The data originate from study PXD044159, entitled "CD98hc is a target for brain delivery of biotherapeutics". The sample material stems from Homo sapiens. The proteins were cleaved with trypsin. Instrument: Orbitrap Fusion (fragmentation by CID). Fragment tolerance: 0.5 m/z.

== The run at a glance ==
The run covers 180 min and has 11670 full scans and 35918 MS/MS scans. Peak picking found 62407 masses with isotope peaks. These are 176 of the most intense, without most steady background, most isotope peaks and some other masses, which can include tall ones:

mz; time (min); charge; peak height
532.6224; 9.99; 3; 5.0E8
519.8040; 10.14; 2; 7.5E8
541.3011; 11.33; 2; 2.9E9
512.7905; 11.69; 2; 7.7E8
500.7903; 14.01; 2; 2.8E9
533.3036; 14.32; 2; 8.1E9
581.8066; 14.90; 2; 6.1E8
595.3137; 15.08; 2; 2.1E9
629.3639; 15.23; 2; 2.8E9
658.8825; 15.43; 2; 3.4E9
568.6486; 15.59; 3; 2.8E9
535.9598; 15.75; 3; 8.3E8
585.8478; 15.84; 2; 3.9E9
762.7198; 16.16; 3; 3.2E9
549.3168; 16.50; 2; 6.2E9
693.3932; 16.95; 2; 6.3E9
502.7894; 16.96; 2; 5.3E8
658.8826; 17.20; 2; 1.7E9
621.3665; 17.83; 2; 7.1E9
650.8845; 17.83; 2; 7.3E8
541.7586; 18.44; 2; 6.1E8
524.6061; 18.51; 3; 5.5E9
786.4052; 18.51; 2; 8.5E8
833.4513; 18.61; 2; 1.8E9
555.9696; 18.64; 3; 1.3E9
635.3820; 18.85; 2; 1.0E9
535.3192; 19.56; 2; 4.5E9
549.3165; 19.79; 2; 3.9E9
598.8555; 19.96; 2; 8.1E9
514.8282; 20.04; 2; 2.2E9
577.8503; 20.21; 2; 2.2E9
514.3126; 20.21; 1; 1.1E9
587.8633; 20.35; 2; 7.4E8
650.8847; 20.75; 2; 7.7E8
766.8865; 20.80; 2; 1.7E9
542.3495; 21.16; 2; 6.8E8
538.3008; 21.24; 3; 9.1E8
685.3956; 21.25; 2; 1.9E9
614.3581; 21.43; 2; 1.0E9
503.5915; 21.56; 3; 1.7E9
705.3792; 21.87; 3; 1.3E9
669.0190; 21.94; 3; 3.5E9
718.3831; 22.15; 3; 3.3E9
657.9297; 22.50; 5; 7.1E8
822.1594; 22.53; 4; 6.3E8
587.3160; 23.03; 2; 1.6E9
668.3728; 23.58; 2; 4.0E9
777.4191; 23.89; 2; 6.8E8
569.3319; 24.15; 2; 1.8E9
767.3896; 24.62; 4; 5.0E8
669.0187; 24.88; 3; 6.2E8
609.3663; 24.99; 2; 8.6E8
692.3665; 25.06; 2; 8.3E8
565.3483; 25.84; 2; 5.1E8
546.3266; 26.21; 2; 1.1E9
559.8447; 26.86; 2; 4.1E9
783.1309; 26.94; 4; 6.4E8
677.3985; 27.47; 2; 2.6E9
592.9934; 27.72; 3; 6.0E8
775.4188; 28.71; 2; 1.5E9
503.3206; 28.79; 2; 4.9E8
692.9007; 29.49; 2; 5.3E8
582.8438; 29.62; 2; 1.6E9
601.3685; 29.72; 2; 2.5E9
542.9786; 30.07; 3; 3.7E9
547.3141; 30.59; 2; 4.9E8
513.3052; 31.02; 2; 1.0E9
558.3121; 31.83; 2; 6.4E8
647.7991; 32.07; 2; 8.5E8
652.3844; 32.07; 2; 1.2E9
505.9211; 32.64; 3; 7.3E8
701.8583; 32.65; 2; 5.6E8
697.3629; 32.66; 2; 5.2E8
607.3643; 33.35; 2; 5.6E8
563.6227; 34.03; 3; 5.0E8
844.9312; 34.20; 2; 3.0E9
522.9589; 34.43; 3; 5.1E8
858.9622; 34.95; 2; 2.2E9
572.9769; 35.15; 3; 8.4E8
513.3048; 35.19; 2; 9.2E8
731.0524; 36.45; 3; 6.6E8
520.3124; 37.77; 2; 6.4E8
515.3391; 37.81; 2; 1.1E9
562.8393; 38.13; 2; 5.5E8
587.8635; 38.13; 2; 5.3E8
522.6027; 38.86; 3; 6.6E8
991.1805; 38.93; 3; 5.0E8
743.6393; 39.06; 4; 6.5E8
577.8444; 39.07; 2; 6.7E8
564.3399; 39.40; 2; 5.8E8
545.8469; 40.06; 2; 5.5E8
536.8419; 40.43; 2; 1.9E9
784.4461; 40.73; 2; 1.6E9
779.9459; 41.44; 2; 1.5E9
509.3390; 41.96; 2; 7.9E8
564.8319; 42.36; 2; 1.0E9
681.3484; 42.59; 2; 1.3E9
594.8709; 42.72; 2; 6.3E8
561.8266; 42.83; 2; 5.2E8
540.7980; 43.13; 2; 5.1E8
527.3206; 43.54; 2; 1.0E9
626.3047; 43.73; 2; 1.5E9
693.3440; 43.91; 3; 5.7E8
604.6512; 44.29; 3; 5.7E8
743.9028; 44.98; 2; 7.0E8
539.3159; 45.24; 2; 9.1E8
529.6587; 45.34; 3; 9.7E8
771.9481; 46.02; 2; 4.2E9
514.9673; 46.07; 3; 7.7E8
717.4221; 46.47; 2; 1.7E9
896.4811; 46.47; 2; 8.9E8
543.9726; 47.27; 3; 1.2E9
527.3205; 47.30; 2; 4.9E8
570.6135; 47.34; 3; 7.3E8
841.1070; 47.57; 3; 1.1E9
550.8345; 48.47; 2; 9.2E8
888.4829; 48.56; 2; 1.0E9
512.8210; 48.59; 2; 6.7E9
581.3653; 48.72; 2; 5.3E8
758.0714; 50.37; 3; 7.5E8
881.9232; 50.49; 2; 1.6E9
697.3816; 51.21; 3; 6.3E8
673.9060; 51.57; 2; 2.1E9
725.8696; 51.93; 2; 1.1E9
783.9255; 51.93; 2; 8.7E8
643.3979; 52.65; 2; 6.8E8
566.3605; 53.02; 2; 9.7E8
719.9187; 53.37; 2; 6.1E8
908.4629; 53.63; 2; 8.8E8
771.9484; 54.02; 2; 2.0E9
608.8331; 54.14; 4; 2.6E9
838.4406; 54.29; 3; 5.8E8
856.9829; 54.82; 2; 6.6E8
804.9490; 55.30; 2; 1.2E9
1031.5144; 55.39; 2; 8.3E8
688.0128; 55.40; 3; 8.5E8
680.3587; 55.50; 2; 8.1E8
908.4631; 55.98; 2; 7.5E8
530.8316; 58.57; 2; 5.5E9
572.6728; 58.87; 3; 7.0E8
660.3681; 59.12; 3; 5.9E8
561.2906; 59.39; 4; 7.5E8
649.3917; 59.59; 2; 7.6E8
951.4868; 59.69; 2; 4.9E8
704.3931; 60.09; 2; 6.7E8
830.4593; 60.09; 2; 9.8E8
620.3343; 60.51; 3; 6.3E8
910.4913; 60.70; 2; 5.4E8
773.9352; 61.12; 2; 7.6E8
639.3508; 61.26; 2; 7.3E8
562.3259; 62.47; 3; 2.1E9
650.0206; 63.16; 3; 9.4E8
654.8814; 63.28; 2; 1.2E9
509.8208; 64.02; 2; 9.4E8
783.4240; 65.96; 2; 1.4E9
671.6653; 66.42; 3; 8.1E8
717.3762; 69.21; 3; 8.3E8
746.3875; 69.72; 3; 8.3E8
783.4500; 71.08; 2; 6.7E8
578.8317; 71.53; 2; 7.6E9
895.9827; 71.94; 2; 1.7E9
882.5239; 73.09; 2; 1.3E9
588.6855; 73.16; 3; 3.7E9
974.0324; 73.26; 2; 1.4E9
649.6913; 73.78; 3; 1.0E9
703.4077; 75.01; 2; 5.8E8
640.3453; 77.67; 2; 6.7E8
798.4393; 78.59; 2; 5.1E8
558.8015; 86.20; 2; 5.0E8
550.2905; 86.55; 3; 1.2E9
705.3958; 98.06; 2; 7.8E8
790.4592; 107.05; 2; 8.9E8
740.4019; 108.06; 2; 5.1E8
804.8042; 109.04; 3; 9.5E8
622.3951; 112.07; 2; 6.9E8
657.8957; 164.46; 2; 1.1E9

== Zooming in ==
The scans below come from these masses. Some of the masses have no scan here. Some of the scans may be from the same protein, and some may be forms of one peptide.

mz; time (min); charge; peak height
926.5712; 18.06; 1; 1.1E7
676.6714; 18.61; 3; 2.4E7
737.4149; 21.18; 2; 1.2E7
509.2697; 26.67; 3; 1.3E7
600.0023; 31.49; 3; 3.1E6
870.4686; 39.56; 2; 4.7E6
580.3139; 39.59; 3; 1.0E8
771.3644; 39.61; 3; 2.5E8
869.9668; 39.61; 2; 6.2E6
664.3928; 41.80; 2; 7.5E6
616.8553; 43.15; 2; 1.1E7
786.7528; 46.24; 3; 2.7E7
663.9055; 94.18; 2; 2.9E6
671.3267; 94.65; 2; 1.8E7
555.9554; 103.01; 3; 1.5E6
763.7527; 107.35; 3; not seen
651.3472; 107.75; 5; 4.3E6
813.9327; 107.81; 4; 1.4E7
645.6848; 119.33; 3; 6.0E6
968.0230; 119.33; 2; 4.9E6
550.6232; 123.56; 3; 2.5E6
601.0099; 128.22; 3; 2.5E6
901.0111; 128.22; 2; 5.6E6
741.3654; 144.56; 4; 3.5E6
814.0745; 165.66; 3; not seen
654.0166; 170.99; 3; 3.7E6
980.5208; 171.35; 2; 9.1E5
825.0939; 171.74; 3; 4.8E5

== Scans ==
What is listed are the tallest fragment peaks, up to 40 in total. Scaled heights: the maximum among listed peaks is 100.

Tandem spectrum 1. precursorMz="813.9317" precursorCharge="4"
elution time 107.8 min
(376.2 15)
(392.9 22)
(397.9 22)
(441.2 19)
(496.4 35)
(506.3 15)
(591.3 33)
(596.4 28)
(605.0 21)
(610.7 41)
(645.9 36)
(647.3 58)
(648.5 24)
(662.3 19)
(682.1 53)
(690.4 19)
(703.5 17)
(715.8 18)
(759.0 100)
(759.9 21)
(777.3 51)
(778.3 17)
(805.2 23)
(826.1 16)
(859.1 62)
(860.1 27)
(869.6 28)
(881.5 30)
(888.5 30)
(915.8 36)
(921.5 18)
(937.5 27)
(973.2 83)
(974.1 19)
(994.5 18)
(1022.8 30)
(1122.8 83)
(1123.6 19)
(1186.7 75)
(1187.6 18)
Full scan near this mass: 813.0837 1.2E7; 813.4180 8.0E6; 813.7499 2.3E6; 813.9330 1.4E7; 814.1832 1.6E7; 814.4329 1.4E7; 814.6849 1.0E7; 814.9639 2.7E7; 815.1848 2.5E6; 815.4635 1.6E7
Proposed peptide: [TMT6plex]-YVVADC[Carbamidomethyl]GGGTVDLTVHQLEQPHGTLK[TMT6plex]
Confidence: very strong, 99%
From: Heat shock 70 kDa protein 12B (HSPA12B, Q96MM6)
Fragment assignments:
* 376.2 = y1
* 392.9 = y5^2
* 441.2 = y6^2
* 591.3 = b3
* 610.7 = y14^3
* 647.3 = y4
* 662.3 = b4
* 682.1 = y16^3
* 690.4 = y10^2
* 715.8 = y17^3
* 759.0 = y11^2
* 777.3 = b5
* 778.3 = b5+i
* 826.1 = y21^3
* 859.1 = y13^2
* 881.5 = y6
* 888.5 = b23^3 or y23^3
* 915.8 = y14^2
* 937.5 = b6 or b16^2
* 973.2 = y15^2
* 994.5 = b7
* 1022.8 = y16^2
* 1122.8 = b19^2
* 1186.7 = b20^2

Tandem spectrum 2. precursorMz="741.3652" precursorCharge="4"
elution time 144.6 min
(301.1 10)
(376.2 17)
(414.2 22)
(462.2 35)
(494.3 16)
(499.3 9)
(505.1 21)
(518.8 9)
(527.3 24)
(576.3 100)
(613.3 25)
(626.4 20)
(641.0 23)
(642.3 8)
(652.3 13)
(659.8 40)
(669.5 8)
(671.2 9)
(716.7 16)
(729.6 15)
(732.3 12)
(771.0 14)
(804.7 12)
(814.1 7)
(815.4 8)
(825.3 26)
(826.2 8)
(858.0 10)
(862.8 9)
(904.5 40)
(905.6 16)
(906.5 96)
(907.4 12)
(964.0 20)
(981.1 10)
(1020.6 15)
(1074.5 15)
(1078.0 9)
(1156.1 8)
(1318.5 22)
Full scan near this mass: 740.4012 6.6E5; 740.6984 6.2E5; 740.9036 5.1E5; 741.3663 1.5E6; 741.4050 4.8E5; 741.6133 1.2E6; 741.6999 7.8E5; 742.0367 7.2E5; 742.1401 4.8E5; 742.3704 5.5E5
Proposed peptide: [TMT6plex]-DYYHDLDPEEARDWLYFEK[TMT6plex]
Confidence: very strong, 99%
From: Heat shock 70 kDa protein 12B (HSPA12B, Q96MM6)
Fragment assignments:
* 376.2 = y1
* 462.2 = b5^2
* 505.1 = y2
* 518.8 = b6^2
* 576.3 = b7^2
* 652.3 = y3
* 671.2 = b3
* 716.7 = b15^3
* 771.0 = b16^3
* 814.1 = b17-H2O^3
* 815.4 = y4
* 858.0 = y11^2
* 906.5 = y12^2
* 964.0 = y13^2
* 1020.6 = y14^2
* 1074.5 = b15^2
* 1078.0 = y15^2
* 1156.1 = b16^2

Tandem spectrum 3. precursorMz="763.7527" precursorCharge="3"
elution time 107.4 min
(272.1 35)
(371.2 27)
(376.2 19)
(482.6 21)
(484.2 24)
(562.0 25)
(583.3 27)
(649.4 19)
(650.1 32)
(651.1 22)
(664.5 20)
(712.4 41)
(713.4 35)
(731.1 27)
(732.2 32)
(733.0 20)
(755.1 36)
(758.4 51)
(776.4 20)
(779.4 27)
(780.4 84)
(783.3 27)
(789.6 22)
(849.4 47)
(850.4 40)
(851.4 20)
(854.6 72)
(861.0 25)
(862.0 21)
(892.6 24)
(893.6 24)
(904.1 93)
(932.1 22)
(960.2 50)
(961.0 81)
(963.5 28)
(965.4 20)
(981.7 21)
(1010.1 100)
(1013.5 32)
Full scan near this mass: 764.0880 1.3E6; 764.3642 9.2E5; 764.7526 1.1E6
Proposed peptide: [TMT6plex]-VVYSTLAGEQYHEVLVPR
Confidence: very strong, 99%
From: Tenascin-R (TNR, Q92752)
Fragment assignments:
* 272.1 = y2
* 371.2 = y3
* 484.2 = y4
* 562.0 = y9-H2O^2
* 583.3 = y5
* 712.4 = y6
* 779.4 = b5
* 780.4 = b12-H2O^2
* 789.6 = b12^2
* 849.4 = y7
* 892.6 = b6
* 960.2 = b15^2
* 963.5 = b7

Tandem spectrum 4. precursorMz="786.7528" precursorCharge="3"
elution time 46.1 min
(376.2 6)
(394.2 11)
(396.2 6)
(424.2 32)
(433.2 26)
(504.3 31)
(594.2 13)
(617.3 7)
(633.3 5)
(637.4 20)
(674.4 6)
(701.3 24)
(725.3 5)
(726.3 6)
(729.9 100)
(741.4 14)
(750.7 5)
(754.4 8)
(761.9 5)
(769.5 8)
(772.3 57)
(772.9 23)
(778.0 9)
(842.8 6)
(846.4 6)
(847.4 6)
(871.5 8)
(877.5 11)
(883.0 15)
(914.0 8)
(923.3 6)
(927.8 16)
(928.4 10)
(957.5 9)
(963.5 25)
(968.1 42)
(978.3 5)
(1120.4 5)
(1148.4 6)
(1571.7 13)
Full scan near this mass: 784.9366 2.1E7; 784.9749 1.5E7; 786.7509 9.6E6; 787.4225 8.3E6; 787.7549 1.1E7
Proposed peptide: [TMT6plex]-GHP[Oxidation]GP[Oxidation]P[Oxidation]GPP[Oxidation]GEQGLP[Oxidation]GLAGK[TMT6plex]
Confidence: weak, 40%
Next best: [TMT6plex]-GHP[Oxidation]GPP[Oxidation]GP[Oxidation]P[Oxidation]GEQGLP[Oxidation]GLAGK[TMT6plex] - very weak, 25%
From: Collagen alpha-1(V) chain (COL5A1, P20908), if the peptide is right
Fragment assignments, assuming the first:
* 376.2 = y1
* 394.2 = y6^2
* 396.2 = a2
* 424.2 = b2
* 433.2 = y2
* 504.3 = y3
* 594.2 = b4
* 617.3 = y4
* 637.4 = b11^2
* 674.4 = y5
* 701.3 = b12^2
* 729.9 = b13^2
* 741.4 = y13^2
* 769.5 = y6-H2O
* 842.8 = b15^2
* 871.5 = b16^2
* 877.5 = b7
* 883.0 = y16^2
* 927.8 = b17^2
* 957.5 = y8
* 963.5 = b18^2
* 968.1 = y18^2
* 1571.7 = b14

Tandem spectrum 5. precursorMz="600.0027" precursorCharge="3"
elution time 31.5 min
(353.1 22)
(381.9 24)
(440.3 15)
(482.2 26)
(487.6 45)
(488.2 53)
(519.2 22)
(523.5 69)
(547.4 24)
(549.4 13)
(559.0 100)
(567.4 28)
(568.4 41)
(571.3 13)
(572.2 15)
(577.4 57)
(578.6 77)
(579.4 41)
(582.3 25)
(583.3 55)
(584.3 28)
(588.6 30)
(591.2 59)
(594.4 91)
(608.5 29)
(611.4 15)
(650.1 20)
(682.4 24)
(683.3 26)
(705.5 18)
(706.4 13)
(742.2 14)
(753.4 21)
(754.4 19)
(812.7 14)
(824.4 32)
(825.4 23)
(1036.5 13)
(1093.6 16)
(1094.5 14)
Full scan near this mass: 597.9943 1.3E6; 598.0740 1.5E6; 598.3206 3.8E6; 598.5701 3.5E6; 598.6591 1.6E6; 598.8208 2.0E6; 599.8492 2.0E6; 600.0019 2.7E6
Proposed peptide: [TMT6plex]-PIHQGPDAAVTGHIR
Confidence: very strong, 99%
From: Coatomer subunit beta (COPB1, P53618)
Fragment assignments:
* 381.9 = b5^2
* 440.3 = b2
* 482.2 = y4
* 488.2 = b7^2
* 519.2 = y10^2
* 523.5 = b8^2
* 547.4 = y11^2
* 549.4 = a3
* 559.0 = b9^2
* 577.4 = b3
* 583.3 = y5
* 608.5 = b10^2
* 611.4 = y12^2
* 682.4 = y6
* 705.5 = b4
* 753.4 = y7
* 812.7 = b14^2
* 824.4 = y8
* 1036.5 = y10
* 1093.6 = y11

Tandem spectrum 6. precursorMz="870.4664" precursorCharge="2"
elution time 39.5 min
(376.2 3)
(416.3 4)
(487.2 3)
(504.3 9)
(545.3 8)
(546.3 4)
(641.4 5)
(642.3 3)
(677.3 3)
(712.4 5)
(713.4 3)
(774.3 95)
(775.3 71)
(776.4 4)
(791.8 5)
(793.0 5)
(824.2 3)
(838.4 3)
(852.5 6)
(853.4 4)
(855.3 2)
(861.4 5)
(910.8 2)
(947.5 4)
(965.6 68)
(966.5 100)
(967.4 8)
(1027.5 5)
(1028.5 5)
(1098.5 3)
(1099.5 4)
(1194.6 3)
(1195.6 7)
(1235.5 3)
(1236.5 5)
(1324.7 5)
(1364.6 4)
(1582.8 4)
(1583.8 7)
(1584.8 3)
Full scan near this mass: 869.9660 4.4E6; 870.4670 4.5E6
Proposed peptide: [TMT6plex]-WEGGDPGVAHQK[TMT6plex] picked at isotope +1
Confidence: very strong, 99%
From: Heat shock 70 kDa protein 12B (HSPA12B, Q96MM6)
Fragment assignments:
* 376.2 = y1
* 416.3 = b1
* 504.3 = y2
* 545.3 = b2
* 546.3 = b2+i
* 641.4 = y3
* 712.4 = y4
* 713.4 = y4+i
* 774.3 = b5
* 947.5 = y7-H2O
* 965.6 = y7
* 1027.5 = b8
* 1098.5 = b9
* 1194.6 = y10
* 1235.5 = b10

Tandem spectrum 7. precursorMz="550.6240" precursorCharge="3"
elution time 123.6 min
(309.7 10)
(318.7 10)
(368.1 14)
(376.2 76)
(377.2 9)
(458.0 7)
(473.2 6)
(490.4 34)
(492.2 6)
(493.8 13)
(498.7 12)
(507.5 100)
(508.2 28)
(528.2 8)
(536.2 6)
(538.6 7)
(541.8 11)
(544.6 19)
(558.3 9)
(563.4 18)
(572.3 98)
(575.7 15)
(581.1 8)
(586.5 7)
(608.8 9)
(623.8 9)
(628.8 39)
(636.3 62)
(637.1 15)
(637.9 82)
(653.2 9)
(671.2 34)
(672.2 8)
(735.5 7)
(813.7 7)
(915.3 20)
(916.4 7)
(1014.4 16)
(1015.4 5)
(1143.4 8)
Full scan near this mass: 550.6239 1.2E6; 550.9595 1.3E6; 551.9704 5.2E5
Proposed peptide: GHEFSIPFVEMK[TMT6plex]
Confidence: very strong, 99%
From: Tenascin-R (TNR, Q92752)
Fragment assignments:
* 318.7 = y3^2
* 368.1 = y4^2
* 376.2 = y1
* 377.2 = y1+i
* 458.0 = b8^2
* 490.4 = y6^2
* 498.7 = b9-H2O^2
* 508.2 = b9^2
* 544.6 = parent-H2O^3
* 563.4 = b10-H2O^2
* 572.3 = b10^2
* 628.8 = b11-H2O^2
* 636.3 = y3
* 637.1 = y3+i
* 637.9 = b11^2
* 653.2 = b6-H2O
* 671.2 = b6
* 672.2 = b6+i
* 735.5 = y4
* 915.3 = b8
* 916.4 = b8+i
* 1014.4 = b9
* 1015.4 = b9+i
* 1143.4 = b10

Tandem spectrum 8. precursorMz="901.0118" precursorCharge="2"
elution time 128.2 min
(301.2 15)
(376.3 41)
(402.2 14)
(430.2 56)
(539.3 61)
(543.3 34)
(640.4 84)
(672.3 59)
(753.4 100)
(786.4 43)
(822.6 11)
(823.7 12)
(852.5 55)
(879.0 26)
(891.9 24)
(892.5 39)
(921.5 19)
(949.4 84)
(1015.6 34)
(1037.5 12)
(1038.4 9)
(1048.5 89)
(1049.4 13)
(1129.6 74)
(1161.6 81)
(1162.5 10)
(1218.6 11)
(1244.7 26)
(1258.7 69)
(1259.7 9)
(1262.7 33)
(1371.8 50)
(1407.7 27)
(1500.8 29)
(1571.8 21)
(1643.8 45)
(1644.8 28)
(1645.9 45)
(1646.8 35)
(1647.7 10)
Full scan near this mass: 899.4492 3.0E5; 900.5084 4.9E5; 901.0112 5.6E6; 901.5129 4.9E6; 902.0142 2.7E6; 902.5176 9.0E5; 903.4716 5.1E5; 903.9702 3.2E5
Proposed peptide: [TMT6plex]-AEIENYVLTYK[TMT6plex]
Confidence: very strong, 99%
From: Tenascin-R (TNR, Q92752)
Fragment assignments:
* 301.2 = b1
* 376.3 = y1
* 402.2 = a2
* 430.2 = b2
* 539.3 = y2
* 543.3 = b3
* 640.4 = y3
* 672.3 = b4
* 753.4 = y4
* 786.4 = b5
* 852.5 = y5
* 891.9 = parent-H2O^2
* 921.5 = a6
* 949.4 = b6
* 1015.6 = y6
* 1048.5 = b7
* 1049.4 = b7+i
* 1129.6 = y7
* 1161.6 = b8
* 1162.5 = b8+i
* 1244.7 = b9-H2O
* 1258.7 = y8
* 1259.7 = y8+i
* 1262.7 = b9
* 1371.8 = y9
* 1407.7 = b10-H2O
* 1500.8 = y10

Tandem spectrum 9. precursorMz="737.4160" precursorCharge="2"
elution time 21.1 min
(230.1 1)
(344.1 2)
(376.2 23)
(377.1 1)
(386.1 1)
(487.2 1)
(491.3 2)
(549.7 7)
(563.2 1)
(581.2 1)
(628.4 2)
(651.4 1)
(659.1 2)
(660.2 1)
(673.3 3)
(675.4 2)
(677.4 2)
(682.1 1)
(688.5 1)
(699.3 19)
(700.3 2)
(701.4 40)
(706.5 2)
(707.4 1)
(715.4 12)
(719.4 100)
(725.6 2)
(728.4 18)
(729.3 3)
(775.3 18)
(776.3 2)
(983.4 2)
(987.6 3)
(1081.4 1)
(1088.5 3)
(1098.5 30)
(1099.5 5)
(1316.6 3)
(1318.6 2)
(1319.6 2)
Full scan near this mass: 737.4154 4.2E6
Proposed peptide: [TMT6plex]-RTPDFHDK[TMT6plex]
Confidence: very strong, 99%
From: Cytochrome c oxidase subunit 7B, mitochondrial (COX7B, P24311)
Fragment assignments:
* 376.2 = y1
* 377.1 = y1+i
* 487.2 = b2
* 491.3 = y2
* 549.7 = b7^2
* 699.3 = b4
* 700.3 = b4+i
* 728.4 = parent-H2O^2
* 775.3 = y4
* 776.3 = y4+i
* 987.6 = y6
* 1088.5 = y7
* 1098.5 = b7
* 1099.5 = b7+i

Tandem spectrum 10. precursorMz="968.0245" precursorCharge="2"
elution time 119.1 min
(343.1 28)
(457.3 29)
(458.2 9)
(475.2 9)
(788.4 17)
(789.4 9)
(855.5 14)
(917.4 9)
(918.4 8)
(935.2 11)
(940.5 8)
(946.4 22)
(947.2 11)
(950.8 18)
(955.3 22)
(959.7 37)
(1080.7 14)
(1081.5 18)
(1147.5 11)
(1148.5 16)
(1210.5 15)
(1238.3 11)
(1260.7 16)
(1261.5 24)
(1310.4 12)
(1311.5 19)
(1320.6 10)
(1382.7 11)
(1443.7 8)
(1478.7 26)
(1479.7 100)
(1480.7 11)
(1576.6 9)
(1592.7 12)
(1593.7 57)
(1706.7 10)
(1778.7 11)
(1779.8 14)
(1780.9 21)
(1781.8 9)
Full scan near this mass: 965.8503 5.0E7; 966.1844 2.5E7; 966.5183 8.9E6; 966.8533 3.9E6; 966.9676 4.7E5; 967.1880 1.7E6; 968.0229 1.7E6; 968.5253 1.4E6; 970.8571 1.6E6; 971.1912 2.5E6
Proposed peptide: [TMT6plex]-LNPATEYEISLNSVR
Confidence: very strong, 99%
From: Tenascin-R (TNR, Q92752)
Fragment assignments:
* 343.1 = b1
* 457.3 = b2
* 458.2 = b2+i
* 475.2 = y4
* 788.4 = y7
* 789.4 = y7+i
* 855.5 = b6
* 917.4 = y8
* 1080.7 = y9
* 1147.5 = b8
* 1260.7 = b9
* 1310.4 = y11
* 1443.7 = b11-NH3
* 1478.7 = y13
* 1592.7 = y14

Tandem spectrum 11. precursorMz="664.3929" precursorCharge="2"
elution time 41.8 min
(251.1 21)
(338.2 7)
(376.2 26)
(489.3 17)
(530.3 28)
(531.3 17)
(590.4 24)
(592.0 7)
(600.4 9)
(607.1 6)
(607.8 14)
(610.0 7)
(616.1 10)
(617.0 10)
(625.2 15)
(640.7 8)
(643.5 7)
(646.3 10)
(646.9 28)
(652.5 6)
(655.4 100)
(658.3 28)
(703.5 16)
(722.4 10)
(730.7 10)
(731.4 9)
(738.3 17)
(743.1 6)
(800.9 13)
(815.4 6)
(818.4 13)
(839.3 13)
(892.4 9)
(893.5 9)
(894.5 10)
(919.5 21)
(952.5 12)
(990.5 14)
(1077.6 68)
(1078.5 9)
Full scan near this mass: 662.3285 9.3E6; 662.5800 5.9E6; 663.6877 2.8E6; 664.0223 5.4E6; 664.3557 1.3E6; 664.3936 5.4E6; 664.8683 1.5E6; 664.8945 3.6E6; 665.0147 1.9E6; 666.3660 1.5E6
Proposed peptide: IHSATDLTLK[TMT6plex]
Confidence: very strong, 99%
From: Heat shock 70 kDa protein 12B (HSPA12B, Q96MM6)
Fragment assignments:
* 251.1 = b2
* 338.2 = b3
* 376.2 = y1
* 489.3 = y2
* 590.4 = y3
* 607.8 = y9^2
* 625.2 = b6
* 655.4 = parent-H2O^2
* 703.5 = y4
* 738.3 = b7
* 818.4 = y5
* 839.3 = b8
* 919.5 = y6
* 952.5 = b9
* 990.5 = y7
* 1077.6 = y8
* 1078.5 = y8+i

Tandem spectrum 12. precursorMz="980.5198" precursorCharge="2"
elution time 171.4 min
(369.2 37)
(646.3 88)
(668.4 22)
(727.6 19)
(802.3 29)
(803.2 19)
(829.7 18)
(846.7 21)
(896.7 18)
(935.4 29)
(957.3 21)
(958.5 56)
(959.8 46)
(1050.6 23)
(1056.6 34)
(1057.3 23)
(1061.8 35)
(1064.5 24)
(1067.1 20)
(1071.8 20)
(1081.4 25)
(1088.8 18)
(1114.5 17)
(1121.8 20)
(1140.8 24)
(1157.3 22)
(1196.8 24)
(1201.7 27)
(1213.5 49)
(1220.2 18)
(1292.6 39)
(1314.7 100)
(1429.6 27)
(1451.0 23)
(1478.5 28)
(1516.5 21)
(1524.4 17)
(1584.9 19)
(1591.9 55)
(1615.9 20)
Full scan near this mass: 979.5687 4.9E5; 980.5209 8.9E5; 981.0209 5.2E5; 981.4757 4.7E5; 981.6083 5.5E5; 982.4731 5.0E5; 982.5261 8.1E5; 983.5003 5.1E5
Proposed peptide: [TMT6plex]-DVSDTVAFVEWIPPR
Confidence: very strong, 99%
From: Tenascin-R (TNR, Q92752)
Fragment assignments:
* 369.2 = y3
* 646.3 = b4
* 668.4 = y5
* 896.7 = y7
* 1064.5 = b8
* 1114.5 = y9
* 1213.5 = y10
* 1292.6 = b10
* 1314.7 = y11
* 1429.6 = y12
* 1478.5 = b11
* 1516.5 = y13
* 1591.9 = b12
* 1615.9 = y14

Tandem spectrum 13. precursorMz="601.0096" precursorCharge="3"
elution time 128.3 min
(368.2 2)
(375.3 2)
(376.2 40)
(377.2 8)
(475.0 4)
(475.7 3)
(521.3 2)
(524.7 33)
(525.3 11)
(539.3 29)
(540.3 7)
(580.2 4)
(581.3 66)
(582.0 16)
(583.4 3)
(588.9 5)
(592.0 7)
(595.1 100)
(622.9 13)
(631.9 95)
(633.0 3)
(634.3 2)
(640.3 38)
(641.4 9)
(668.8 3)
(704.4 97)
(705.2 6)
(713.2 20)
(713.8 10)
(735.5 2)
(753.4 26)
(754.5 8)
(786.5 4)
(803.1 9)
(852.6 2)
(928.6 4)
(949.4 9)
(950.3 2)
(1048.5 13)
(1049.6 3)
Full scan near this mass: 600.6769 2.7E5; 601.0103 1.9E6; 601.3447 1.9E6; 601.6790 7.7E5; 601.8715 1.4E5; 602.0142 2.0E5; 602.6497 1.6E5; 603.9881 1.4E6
Same neutral mass as scan 8, at another charge and at about the same time. The peaks in common include scan 8's b5, b6, b7, y1, y2, y3, y4 and y5.
Proposed peptide: [TMT6plex]-AEIENYVLTYK[TMT6plex]
Confidence: very strong, 99%
From: Tenascin-R (TNR, Q92752)
Fragment assignments:
* 376.2 = y1
* 377.2 = y1+i
* 521.3 = y2-H2O
* 524.7 = b7^2
* 539.3 = y2
* 540.3 = y2+i
* 581.3 = b8^2
* 595.1 = parent-H2O^3
* 622.9 = b9-H2O^2
* 631.9 = b9^2
* 640.3 = y3
* 641.4 = y3+i
* 704.4 = b10-H2O^2
* 713.2 = b10^2
* 735.5 = y4-H2O
* 753.4 = y4
* 754.5 = y4+i
* 786.5 = b5
* 852.6 = y5
* 949.4 = b6
* 950.3 = b6+i
* 1048.5 = b7
* 1049.6 = b7+i

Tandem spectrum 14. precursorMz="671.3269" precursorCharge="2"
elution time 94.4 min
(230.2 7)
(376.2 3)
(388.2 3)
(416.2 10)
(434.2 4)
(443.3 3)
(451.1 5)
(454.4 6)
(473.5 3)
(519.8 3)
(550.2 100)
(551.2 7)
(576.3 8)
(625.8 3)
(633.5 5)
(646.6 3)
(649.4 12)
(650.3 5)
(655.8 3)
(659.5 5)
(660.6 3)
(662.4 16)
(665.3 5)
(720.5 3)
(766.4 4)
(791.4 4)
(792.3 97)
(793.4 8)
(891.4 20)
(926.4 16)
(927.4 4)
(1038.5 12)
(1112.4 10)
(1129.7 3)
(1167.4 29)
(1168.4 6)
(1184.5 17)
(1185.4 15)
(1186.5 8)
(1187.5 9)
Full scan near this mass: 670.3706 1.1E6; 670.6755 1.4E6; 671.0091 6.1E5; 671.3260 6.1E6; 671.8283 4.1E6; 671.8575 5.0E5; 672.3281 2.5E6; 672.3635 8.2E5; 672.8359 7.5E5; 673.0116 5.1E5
Proposed peptide: [TMT6plex]-WC[Carbamidomethyl]TDVFER
Confidence: very strong, 99%
From: Heat shock 70 kDa protein 12B (HSPA12B, Q96MM6)
Fragment assignments:
* 388.2 = a1
* 416.2 = b1
* 434.2 = y3-NH3
* 451.1 = y3
* 550.2 = y4
* 551.2 = y4+i
* 576.3 = b2
* 649.4 = a3
* 662.4 = parent-H2O^2
* 665.3 = y5
* 766.4 = y6
* 792.3 = b4
* 793.4 = b4+i
* 891.4 = b5
* 926.4 = y7
* 927.4 = y7+i
* 1038.5 = b6
* 1167.4 = b7
* 1168.4 = b7+i

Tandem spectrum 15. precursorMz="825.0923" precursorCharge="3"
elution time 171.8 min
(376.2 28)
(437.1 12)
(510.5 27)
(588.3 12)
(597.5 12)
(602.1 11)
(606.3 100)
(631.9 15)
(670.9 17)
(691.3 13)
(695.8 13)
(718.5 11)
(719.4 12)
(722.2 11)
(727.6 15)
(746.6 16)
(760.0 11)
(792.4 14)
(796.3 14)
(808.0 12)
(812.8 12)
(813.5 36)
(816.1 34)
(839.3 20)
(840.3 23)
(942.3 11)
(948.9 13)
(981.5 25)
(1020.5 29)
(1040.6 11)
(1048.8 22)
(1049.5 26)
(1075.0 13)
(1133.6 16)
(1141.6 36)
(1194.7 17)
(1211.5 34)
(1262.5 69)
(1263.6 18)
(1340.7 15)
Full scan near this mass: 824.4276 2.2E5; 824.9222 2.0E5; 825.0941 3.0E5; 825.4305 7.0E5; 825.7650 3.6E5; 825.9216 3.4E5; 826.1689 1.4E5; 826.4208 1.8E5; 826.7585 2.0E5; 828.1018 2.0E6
Proposed peptide: [TMT6plex]-EENLTGFLEPGNFGESFK[TMT6plex]
Confidence: strong, 90%
From: Retinoblastoma-like protein 2 (RBL2, Q08999)
Fragment assignments:
* 376.2 = y1
* 602.1 = b3
* 606.3 = y9^2
* 631.9 = b9^2
* 670.9 = y10^2
* 718.5 = y11-H2O^2
* 727.6 = y11^2
* 796.3 = y5
* 839.3 = b13^2
* 1020.5 = b7
* 1040.6 = b17-H2O^2 or y7-NH3
* 1133.6 = b8
* 1211.5 = y9
* 1262.5 = b9
* 1263.6 = b9+i
* 1340.7 = y10

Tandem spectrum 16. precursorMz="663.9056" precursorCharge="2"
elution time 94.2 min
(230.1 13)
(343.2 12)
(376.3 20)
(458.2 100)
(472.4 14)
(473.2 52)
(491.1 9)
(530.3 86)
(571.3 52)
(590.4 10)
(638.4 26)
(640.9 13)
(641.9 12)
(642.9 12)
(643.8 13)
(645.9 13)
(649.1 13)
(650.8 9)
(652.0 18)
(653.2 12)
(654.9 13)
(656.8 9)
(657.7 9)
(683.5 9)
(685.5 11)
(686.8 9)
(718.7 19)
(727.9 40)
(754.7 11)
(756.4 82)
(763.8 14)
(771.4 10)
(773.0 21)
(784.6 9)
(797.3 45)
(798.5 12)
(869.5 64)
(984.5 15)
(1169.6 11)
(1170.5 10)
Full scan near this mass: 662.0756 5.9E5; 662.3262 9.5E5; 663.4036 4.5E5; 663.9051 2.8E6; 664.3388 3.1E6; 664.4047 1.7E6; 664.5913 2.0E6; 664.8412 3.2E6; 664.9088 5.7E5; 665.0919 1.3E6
Proposed peptide: [TMT6plex]-LDLPEPGK[TMT6plex]
Confidence: very strong, 98%
From: USP6 N-terminal-like protein (USP6NL, Q92738)
Fragment assignments:
* 343.2 = b1
* 376.3 = y1
* 458.2 = b2
* 530.3 = y3
* 571.3 = b3
* 654.9 = parent-H2O^2
* 756.4 = y5
* 797.3 = b5
* 798.5 = b5+i
* 869.5 = y6
* 984.5 = y7

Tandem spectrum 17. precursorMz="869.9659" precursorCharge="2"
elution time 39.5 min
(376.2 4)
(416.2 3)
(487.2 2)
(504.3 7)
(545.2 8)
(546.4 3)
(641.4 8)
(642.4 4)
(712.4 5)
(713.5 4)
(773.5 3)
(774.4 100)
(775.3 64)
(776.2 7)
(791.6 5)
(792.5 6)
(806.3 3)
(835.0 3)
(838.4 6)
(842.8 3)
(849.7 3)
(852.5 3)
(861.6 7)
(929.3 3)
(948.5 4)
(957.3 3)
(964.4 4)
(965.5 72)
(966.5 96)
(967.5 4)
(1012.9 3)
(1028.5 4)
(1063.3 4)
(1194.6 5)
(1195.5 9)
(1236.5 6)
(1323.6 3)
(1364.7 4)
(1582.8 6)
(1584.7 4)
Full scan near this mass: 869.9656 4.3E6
Proposed peptide: [TMT6plex]-WEGGDPGVAHQK[TMT6plex]
Confidence: very strong, 99%
From: Heat shock 70 kDa protein 12B (HSPA12B, Q96MM6)
Fragment assignments:
* 376.2 = y1
* 416.2 = b1
* 487.2 = y2-NH3
* 504.3 = y2
* 545.2 = b2
* 546.4 = b2+i
* 641.4 = y3
* 642.4 = y3+i
* 712.4 = y4
* 774.4 = b5
* 775.3 = b5+i
* 948.5 = y7-NH3
* 965.5 = y7
* 1194.6 = y10
* 1323.6 = y11

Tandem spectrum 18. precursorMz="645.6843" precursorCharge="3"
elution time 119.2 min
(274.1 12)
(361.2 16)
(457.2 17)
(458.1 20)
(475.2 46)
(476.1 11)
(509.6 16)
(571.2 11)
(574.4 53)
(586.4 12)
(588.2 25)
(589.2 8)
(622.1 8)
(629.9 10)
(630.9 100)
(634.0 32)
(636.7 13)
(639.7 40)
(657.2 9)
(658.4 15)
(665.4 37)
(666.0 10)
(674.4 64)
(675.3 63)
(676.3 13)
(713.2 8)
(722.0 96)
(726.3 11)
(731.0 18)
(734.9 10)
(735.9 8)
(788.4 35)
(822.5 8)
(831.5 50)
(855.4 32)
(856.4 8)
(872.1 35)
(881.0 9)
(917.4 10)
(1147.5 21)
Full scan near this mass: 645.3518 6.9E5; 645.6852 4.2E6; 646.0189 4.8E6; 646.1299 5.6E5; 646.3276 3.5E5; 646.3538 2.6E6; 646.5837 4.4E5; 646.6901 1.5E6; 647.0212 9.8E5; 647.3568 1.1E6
The same neutral mass as scan 10, in a different charge state and at about the same time. The peaks in common include scan 10's b6, b8, y4, y7 and y8.
Proposed peptide: [TMT6plex]-LNPATEYEISLNSVR
Confidence: very strong, 99%
From: Tenascin-R (TNR, Q92752)
Fragment assignments:
* 274.1 = y2
* 361.2 = y3
* 457.2 = b2 or y4-H2O
* 458.1 = y4-NH3
* 475.2 = y4
* 476.1 = y4+i
* 509.6 = b7^2
* 571.2 = y5-NH3
* 574.4 = b8^2
* 588.2 = y5
* 589.2 = y5+i
* 630.9 = b9^2
* 639.7 = parent-H2O^3
* 657.2 = y6-H2O
* 658.4 = y6-NH3
* 665.4 = b10-H2O^2
* 674.4 = b10^2
* 675.3 = y6
* 676.3 = y6+i
* 722.0 = b11-H2O^2
* 726.3 = b5
* 731.0 = b11^2 or y13-H2O^2
* 788.4 = y7
* 822.5 = b13-H2O^2
* 831.5 = b13^2
* 855.4 = b6
* 856.4 = b6+i
* 872.1 = b14-H2O^2
* 881.0 = b14^2
* 917.4 = y8
* 1147.5 = b8

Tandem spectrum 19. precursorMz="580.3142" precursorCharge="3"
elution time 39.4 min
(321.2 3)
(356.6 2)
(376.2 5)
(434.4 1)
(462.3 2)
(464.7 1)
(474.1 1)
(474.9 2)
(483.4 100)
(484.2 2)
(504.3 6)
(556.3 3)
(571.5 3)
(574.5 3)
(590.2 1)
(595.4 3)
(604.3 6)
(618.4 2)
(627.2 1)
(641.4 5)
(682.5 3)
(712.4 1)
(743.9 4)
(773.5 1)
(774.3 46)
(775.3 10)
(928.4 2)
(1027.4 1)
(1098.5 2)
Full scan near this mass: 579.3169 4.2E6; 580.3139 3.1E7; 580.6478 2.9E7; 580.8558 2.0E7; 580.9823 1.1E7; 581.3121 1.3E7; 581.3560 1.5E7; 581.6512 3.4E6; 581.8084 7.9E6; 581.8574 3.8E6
The same neutral mass as scan 17, at another charge and at about the same time. Shared peaks include that scan's b5, y1, y2, y3 and y4.
Proposed peptide: [TMT6plex]-WEGGDPGVAHQK[TMT6plex]
Confidence: very strong, 99%
From: Heat shock 70 kDa protein 12B (HSPA12B, Q96MM6)
Fragment assignments:
* 321.2 = y3^2
* 356.6 = y4^2
* 376.2 = y1
* 483.4 = y7^2
* 504.3 = y2
* 618.4 = b10^2
* 641.4 = y3
* 682.5 = b11^2
* 712.4 = y4
* 774.3 = b5
* 775.3 = b5+i
* 928.4 = b7
* 1027.4 = b8
* 1098.5 = b9

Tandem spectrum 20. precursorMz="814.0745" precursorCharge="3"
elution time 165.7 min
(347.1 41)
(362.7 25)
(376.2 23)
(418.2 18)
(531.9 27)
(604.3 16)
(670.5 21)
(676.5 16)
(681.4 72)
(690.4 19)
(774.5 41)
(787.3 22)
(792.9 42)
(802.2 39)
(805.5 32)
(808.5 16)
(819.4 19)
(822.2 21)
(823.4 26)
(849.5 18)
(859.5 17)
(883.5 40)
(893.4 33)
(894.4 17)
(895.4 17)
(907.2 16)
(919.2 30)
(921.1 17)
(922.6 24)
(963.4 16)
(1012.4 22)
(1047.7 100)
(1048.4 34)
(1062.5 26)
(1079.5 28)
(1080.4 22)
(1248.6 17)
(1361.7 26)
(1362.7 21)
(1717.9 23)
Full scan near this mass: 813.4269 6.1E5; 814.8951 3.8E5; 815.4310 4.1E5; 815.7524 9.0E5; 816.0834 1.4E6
Proposed peptide: [TMT6plex]-TFLVESGVGELWAEM[Oxidation]QAGDR
Confidence: very strong, 99%
From: Heat shock 70 kDa protein 12B (HSPA12B, Q96MM6)
Fragment assignments:
* 347.1 = y3
* 418.2 = y4
* 531.9 = b8^2
* 681.4 = b11^2
* 690.4 = b4
* 774.5 = b12^2
* 819.4 = b5
* 822.2 = y7
* 893.4 = y8
* 894.4 = y8+i
* 963.4 = b7
* 1012.4 = b16^2
* 1047.7 = b17^2
* 1062.5 = b8
* 1079.5 = y9
* 1080.4 = y9+i
* 1248.6 = b10
* 1361.7 = b11
* 1362.7 = b11+i

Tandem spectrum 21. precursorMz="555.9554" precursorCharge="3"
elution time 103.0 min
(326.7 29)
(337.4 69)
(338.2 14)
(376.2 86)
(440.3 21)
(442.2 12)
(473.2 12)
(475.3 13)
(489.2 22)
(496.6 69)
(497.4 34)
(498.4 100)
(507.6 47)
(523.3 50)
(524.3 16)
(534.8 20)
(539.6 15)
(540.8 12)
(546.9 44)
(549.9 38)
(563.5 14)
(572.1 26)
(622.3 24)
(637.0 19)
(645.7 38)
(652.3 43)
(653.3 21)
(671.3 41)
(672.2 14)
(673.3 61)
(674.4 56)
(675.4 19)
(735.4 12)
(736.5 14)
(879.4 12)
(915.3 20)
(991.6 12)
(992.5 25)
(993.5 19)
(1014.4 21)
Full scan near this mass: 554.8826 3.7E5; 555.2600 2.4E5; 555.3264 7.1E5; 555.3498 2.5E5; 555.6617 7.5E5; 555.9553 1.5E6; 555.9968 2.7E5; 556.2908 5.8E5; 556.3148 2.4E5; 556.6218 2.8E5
Against scan 7, this peptide measures about 15.99 Da heavier. The peaks in common include that scan's b6, b8, b9, b10^2 and y1. Shifted by that mass, divided by the ion's charge: scan 7's b11^2 to 645.7, y3 to 652.3, y3^2 to 326.7, y6^2 to 498.4.
Proposed peptide: GHEFSIPFVEM[Oxidation]K[TMT6plex]
Confidence: very strong, 99%
From: Tenascin-R (TNR, Q92752)
Fragment assignments:
* 326.7 = y3^2
* 376.2 = y1
* 489.2 = y6-H2O^2
* 498.4 = y6^2
* 507.6 = b9^2
* 523.3 = y2
* 524.3 = y2+i
* 549.9 = parent-H2O^3
* 572.1 = b10^2
* 645.7 = b11^2
* 652.3 = y3
* 671.3 = b6
* 672.2 = b6+i
* 736.5 = y10^2
* 915.3 = b8
* 1014.4 = b9

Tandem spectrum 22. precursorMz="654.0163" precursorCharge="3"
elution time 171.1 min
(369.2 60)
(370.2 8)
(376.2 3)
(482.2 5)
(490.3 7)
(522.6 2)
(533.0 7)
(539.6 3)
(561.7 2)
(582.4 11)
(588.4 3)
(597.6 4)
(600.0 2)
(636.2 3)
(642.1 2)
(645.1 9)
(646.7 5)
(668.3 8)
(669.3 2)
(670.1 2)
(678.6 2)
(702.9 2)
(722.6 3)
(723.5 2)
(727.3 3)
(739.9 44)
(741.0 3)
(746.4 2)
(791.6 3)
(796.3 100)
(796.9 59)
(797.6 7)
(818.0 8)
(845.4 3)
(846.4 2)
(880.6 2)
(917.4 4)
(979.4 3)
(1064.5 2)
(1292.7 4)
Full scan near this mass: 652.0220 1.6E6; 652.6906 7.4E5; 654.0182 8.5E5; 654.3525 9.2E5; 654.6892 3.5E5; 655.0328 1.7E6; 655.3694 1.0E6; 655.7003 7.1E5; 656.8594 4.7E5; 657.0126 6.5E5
The same neutral mass as scan 12, in a different charge state and at about the same time. Shared peaks include scan 12's b8, b10, y3 and y5.
Proposed peptide: [TMT6plex]-DVSDTVAFVEWIPPR
Confidence: very strong, 99%
From: Tenascin-R (TNR, Q92752)
Fragment assignments:
* 369.2 = y3
* 370.2 = y3+i
* 482.2 = y4
* 582.4 = b9^2
* 646.7 = b10^2
* 668.3 = y5
* 669.3 = y5+i
* 739.9 = b11^2
* 796.3 = b12^2
* 917.4 = b7
* 1064.5 = b8
* 1292.7 = b10

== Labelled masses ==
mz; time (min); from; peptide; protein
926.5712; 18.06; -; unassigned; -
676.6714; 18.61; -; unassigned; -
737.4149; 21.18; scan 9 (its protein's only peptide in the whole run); [TMT6plex]-RTPDFHDK[TMT6plex]; COX7B (rests on one peptide)
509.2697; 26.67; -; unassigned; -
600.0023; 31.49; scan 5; [TMT6plex]-PIHQGPDAAVTGHIR; COPB1
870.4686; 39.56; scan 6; [TMT6plex]-WEGGDPGVAHQK[TMT6plex] picked at isotope +1; HSPA12B
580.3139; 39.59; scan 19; [TMT6plex]-WEGGDPGVAHQK[TMT6plex]; HSPA12B
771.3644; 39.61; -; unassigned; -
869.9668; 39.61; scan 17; [TMT6plex]-WEGGDPGVAHQK[TMT6plex]; HSPA12B
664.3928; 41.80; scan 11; IHSATDLTLK[TMT6plex]; HSPA12B
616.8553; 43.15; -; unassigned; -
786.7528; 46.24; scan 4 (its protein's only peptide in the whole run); [TMT6plex]-GHP[Oxidation]GP[Oxidation]P[Oxidation]GPP[Oxidation]GEQGLP[Oxidation]GLAGK[TMT6plex] (only a guess); COL5A1, if the peptide is right (rests on one peptide)
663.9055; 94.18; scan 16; [TMT6plex]-LDLPEPGK[TMT6plex]; USP6NL
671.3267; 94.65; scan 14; [TMT6plex]-WC[Carbamidomethyl]TDVFER; HSPA12B
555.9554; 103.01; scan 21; GHEFSIPFVEM[Oxidation]K[TMT6plex]; TNR
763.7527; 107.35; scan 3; [TMT6plex]-VVYSTLAGEQYHEVLVPR; TNR
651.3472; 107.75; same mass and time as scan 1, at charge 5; [TMT6plex]-YVVADC[Carbamidomethyl]GGGTVDLTVHQLEQPHGTLK[TMT6plex]; HSPA12B
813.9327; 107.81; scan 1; [TMT6plex]-YVVADC[Carbamidomethyl]GGGTVDLTVHQLEQPHGTLK[TMT6plex]; HSPA12B
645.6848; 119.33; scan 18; [TMT6plex]-LNPATEYEISLNSVR; TNR
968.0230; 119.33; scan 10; [TMT6plex]-LNPATEYEISLNSVR; TNR
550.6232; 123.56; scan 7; GHEFSIPFVEMK[TMT6plex]; TNR
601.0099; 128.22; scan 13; [TMT6plex]-AEIENYVLTYK[TMT6plex]; TNR
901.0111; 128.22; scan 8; [TMT6plex]-AEIENYVLTYK[TMT6plex]; TNR
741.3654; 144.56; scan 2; [TMT6plex]-DYYHDLDPEEARDWLYFEK[TMT6plex]; HSPA12B
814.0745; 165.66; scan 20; [TMT6plex]-TFLVESGVGELWAEM[Oxidation]QAGDR; HSPA12B
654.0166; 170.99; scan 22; [TMT6plex]-DVSDTVAFVEWIPPR; TNR
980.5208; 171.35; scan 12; [TMT6plex]-DVSDTVAFVEWIPPR; TNR
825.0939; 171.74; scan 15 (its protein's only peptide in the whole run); [TMT6plex]-EENLTGFLEPGNFGESFK[TMT6plex]; RBL2 (rests on one peptide)

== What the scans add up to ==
- Scans 1, 2, 6, 11, 14, 17, 19 and 20: 6 peptides of Heat shock 70 kDa protein 12B (HSPA12B, Q96MM6). These scans cover residues 91-102, 124-142, 147-156, 296-341 and 569-576 of its 686 residues.
- Scans 3, 7, 8, 10, 12, 13, 18, 21 and 22: 5 peptides of Tenascin-R (TNR, Q92752). These scans cover residues 514-528, 626-643, 923-937, 1066-1076 and 1328-1339 of its 1358 residues.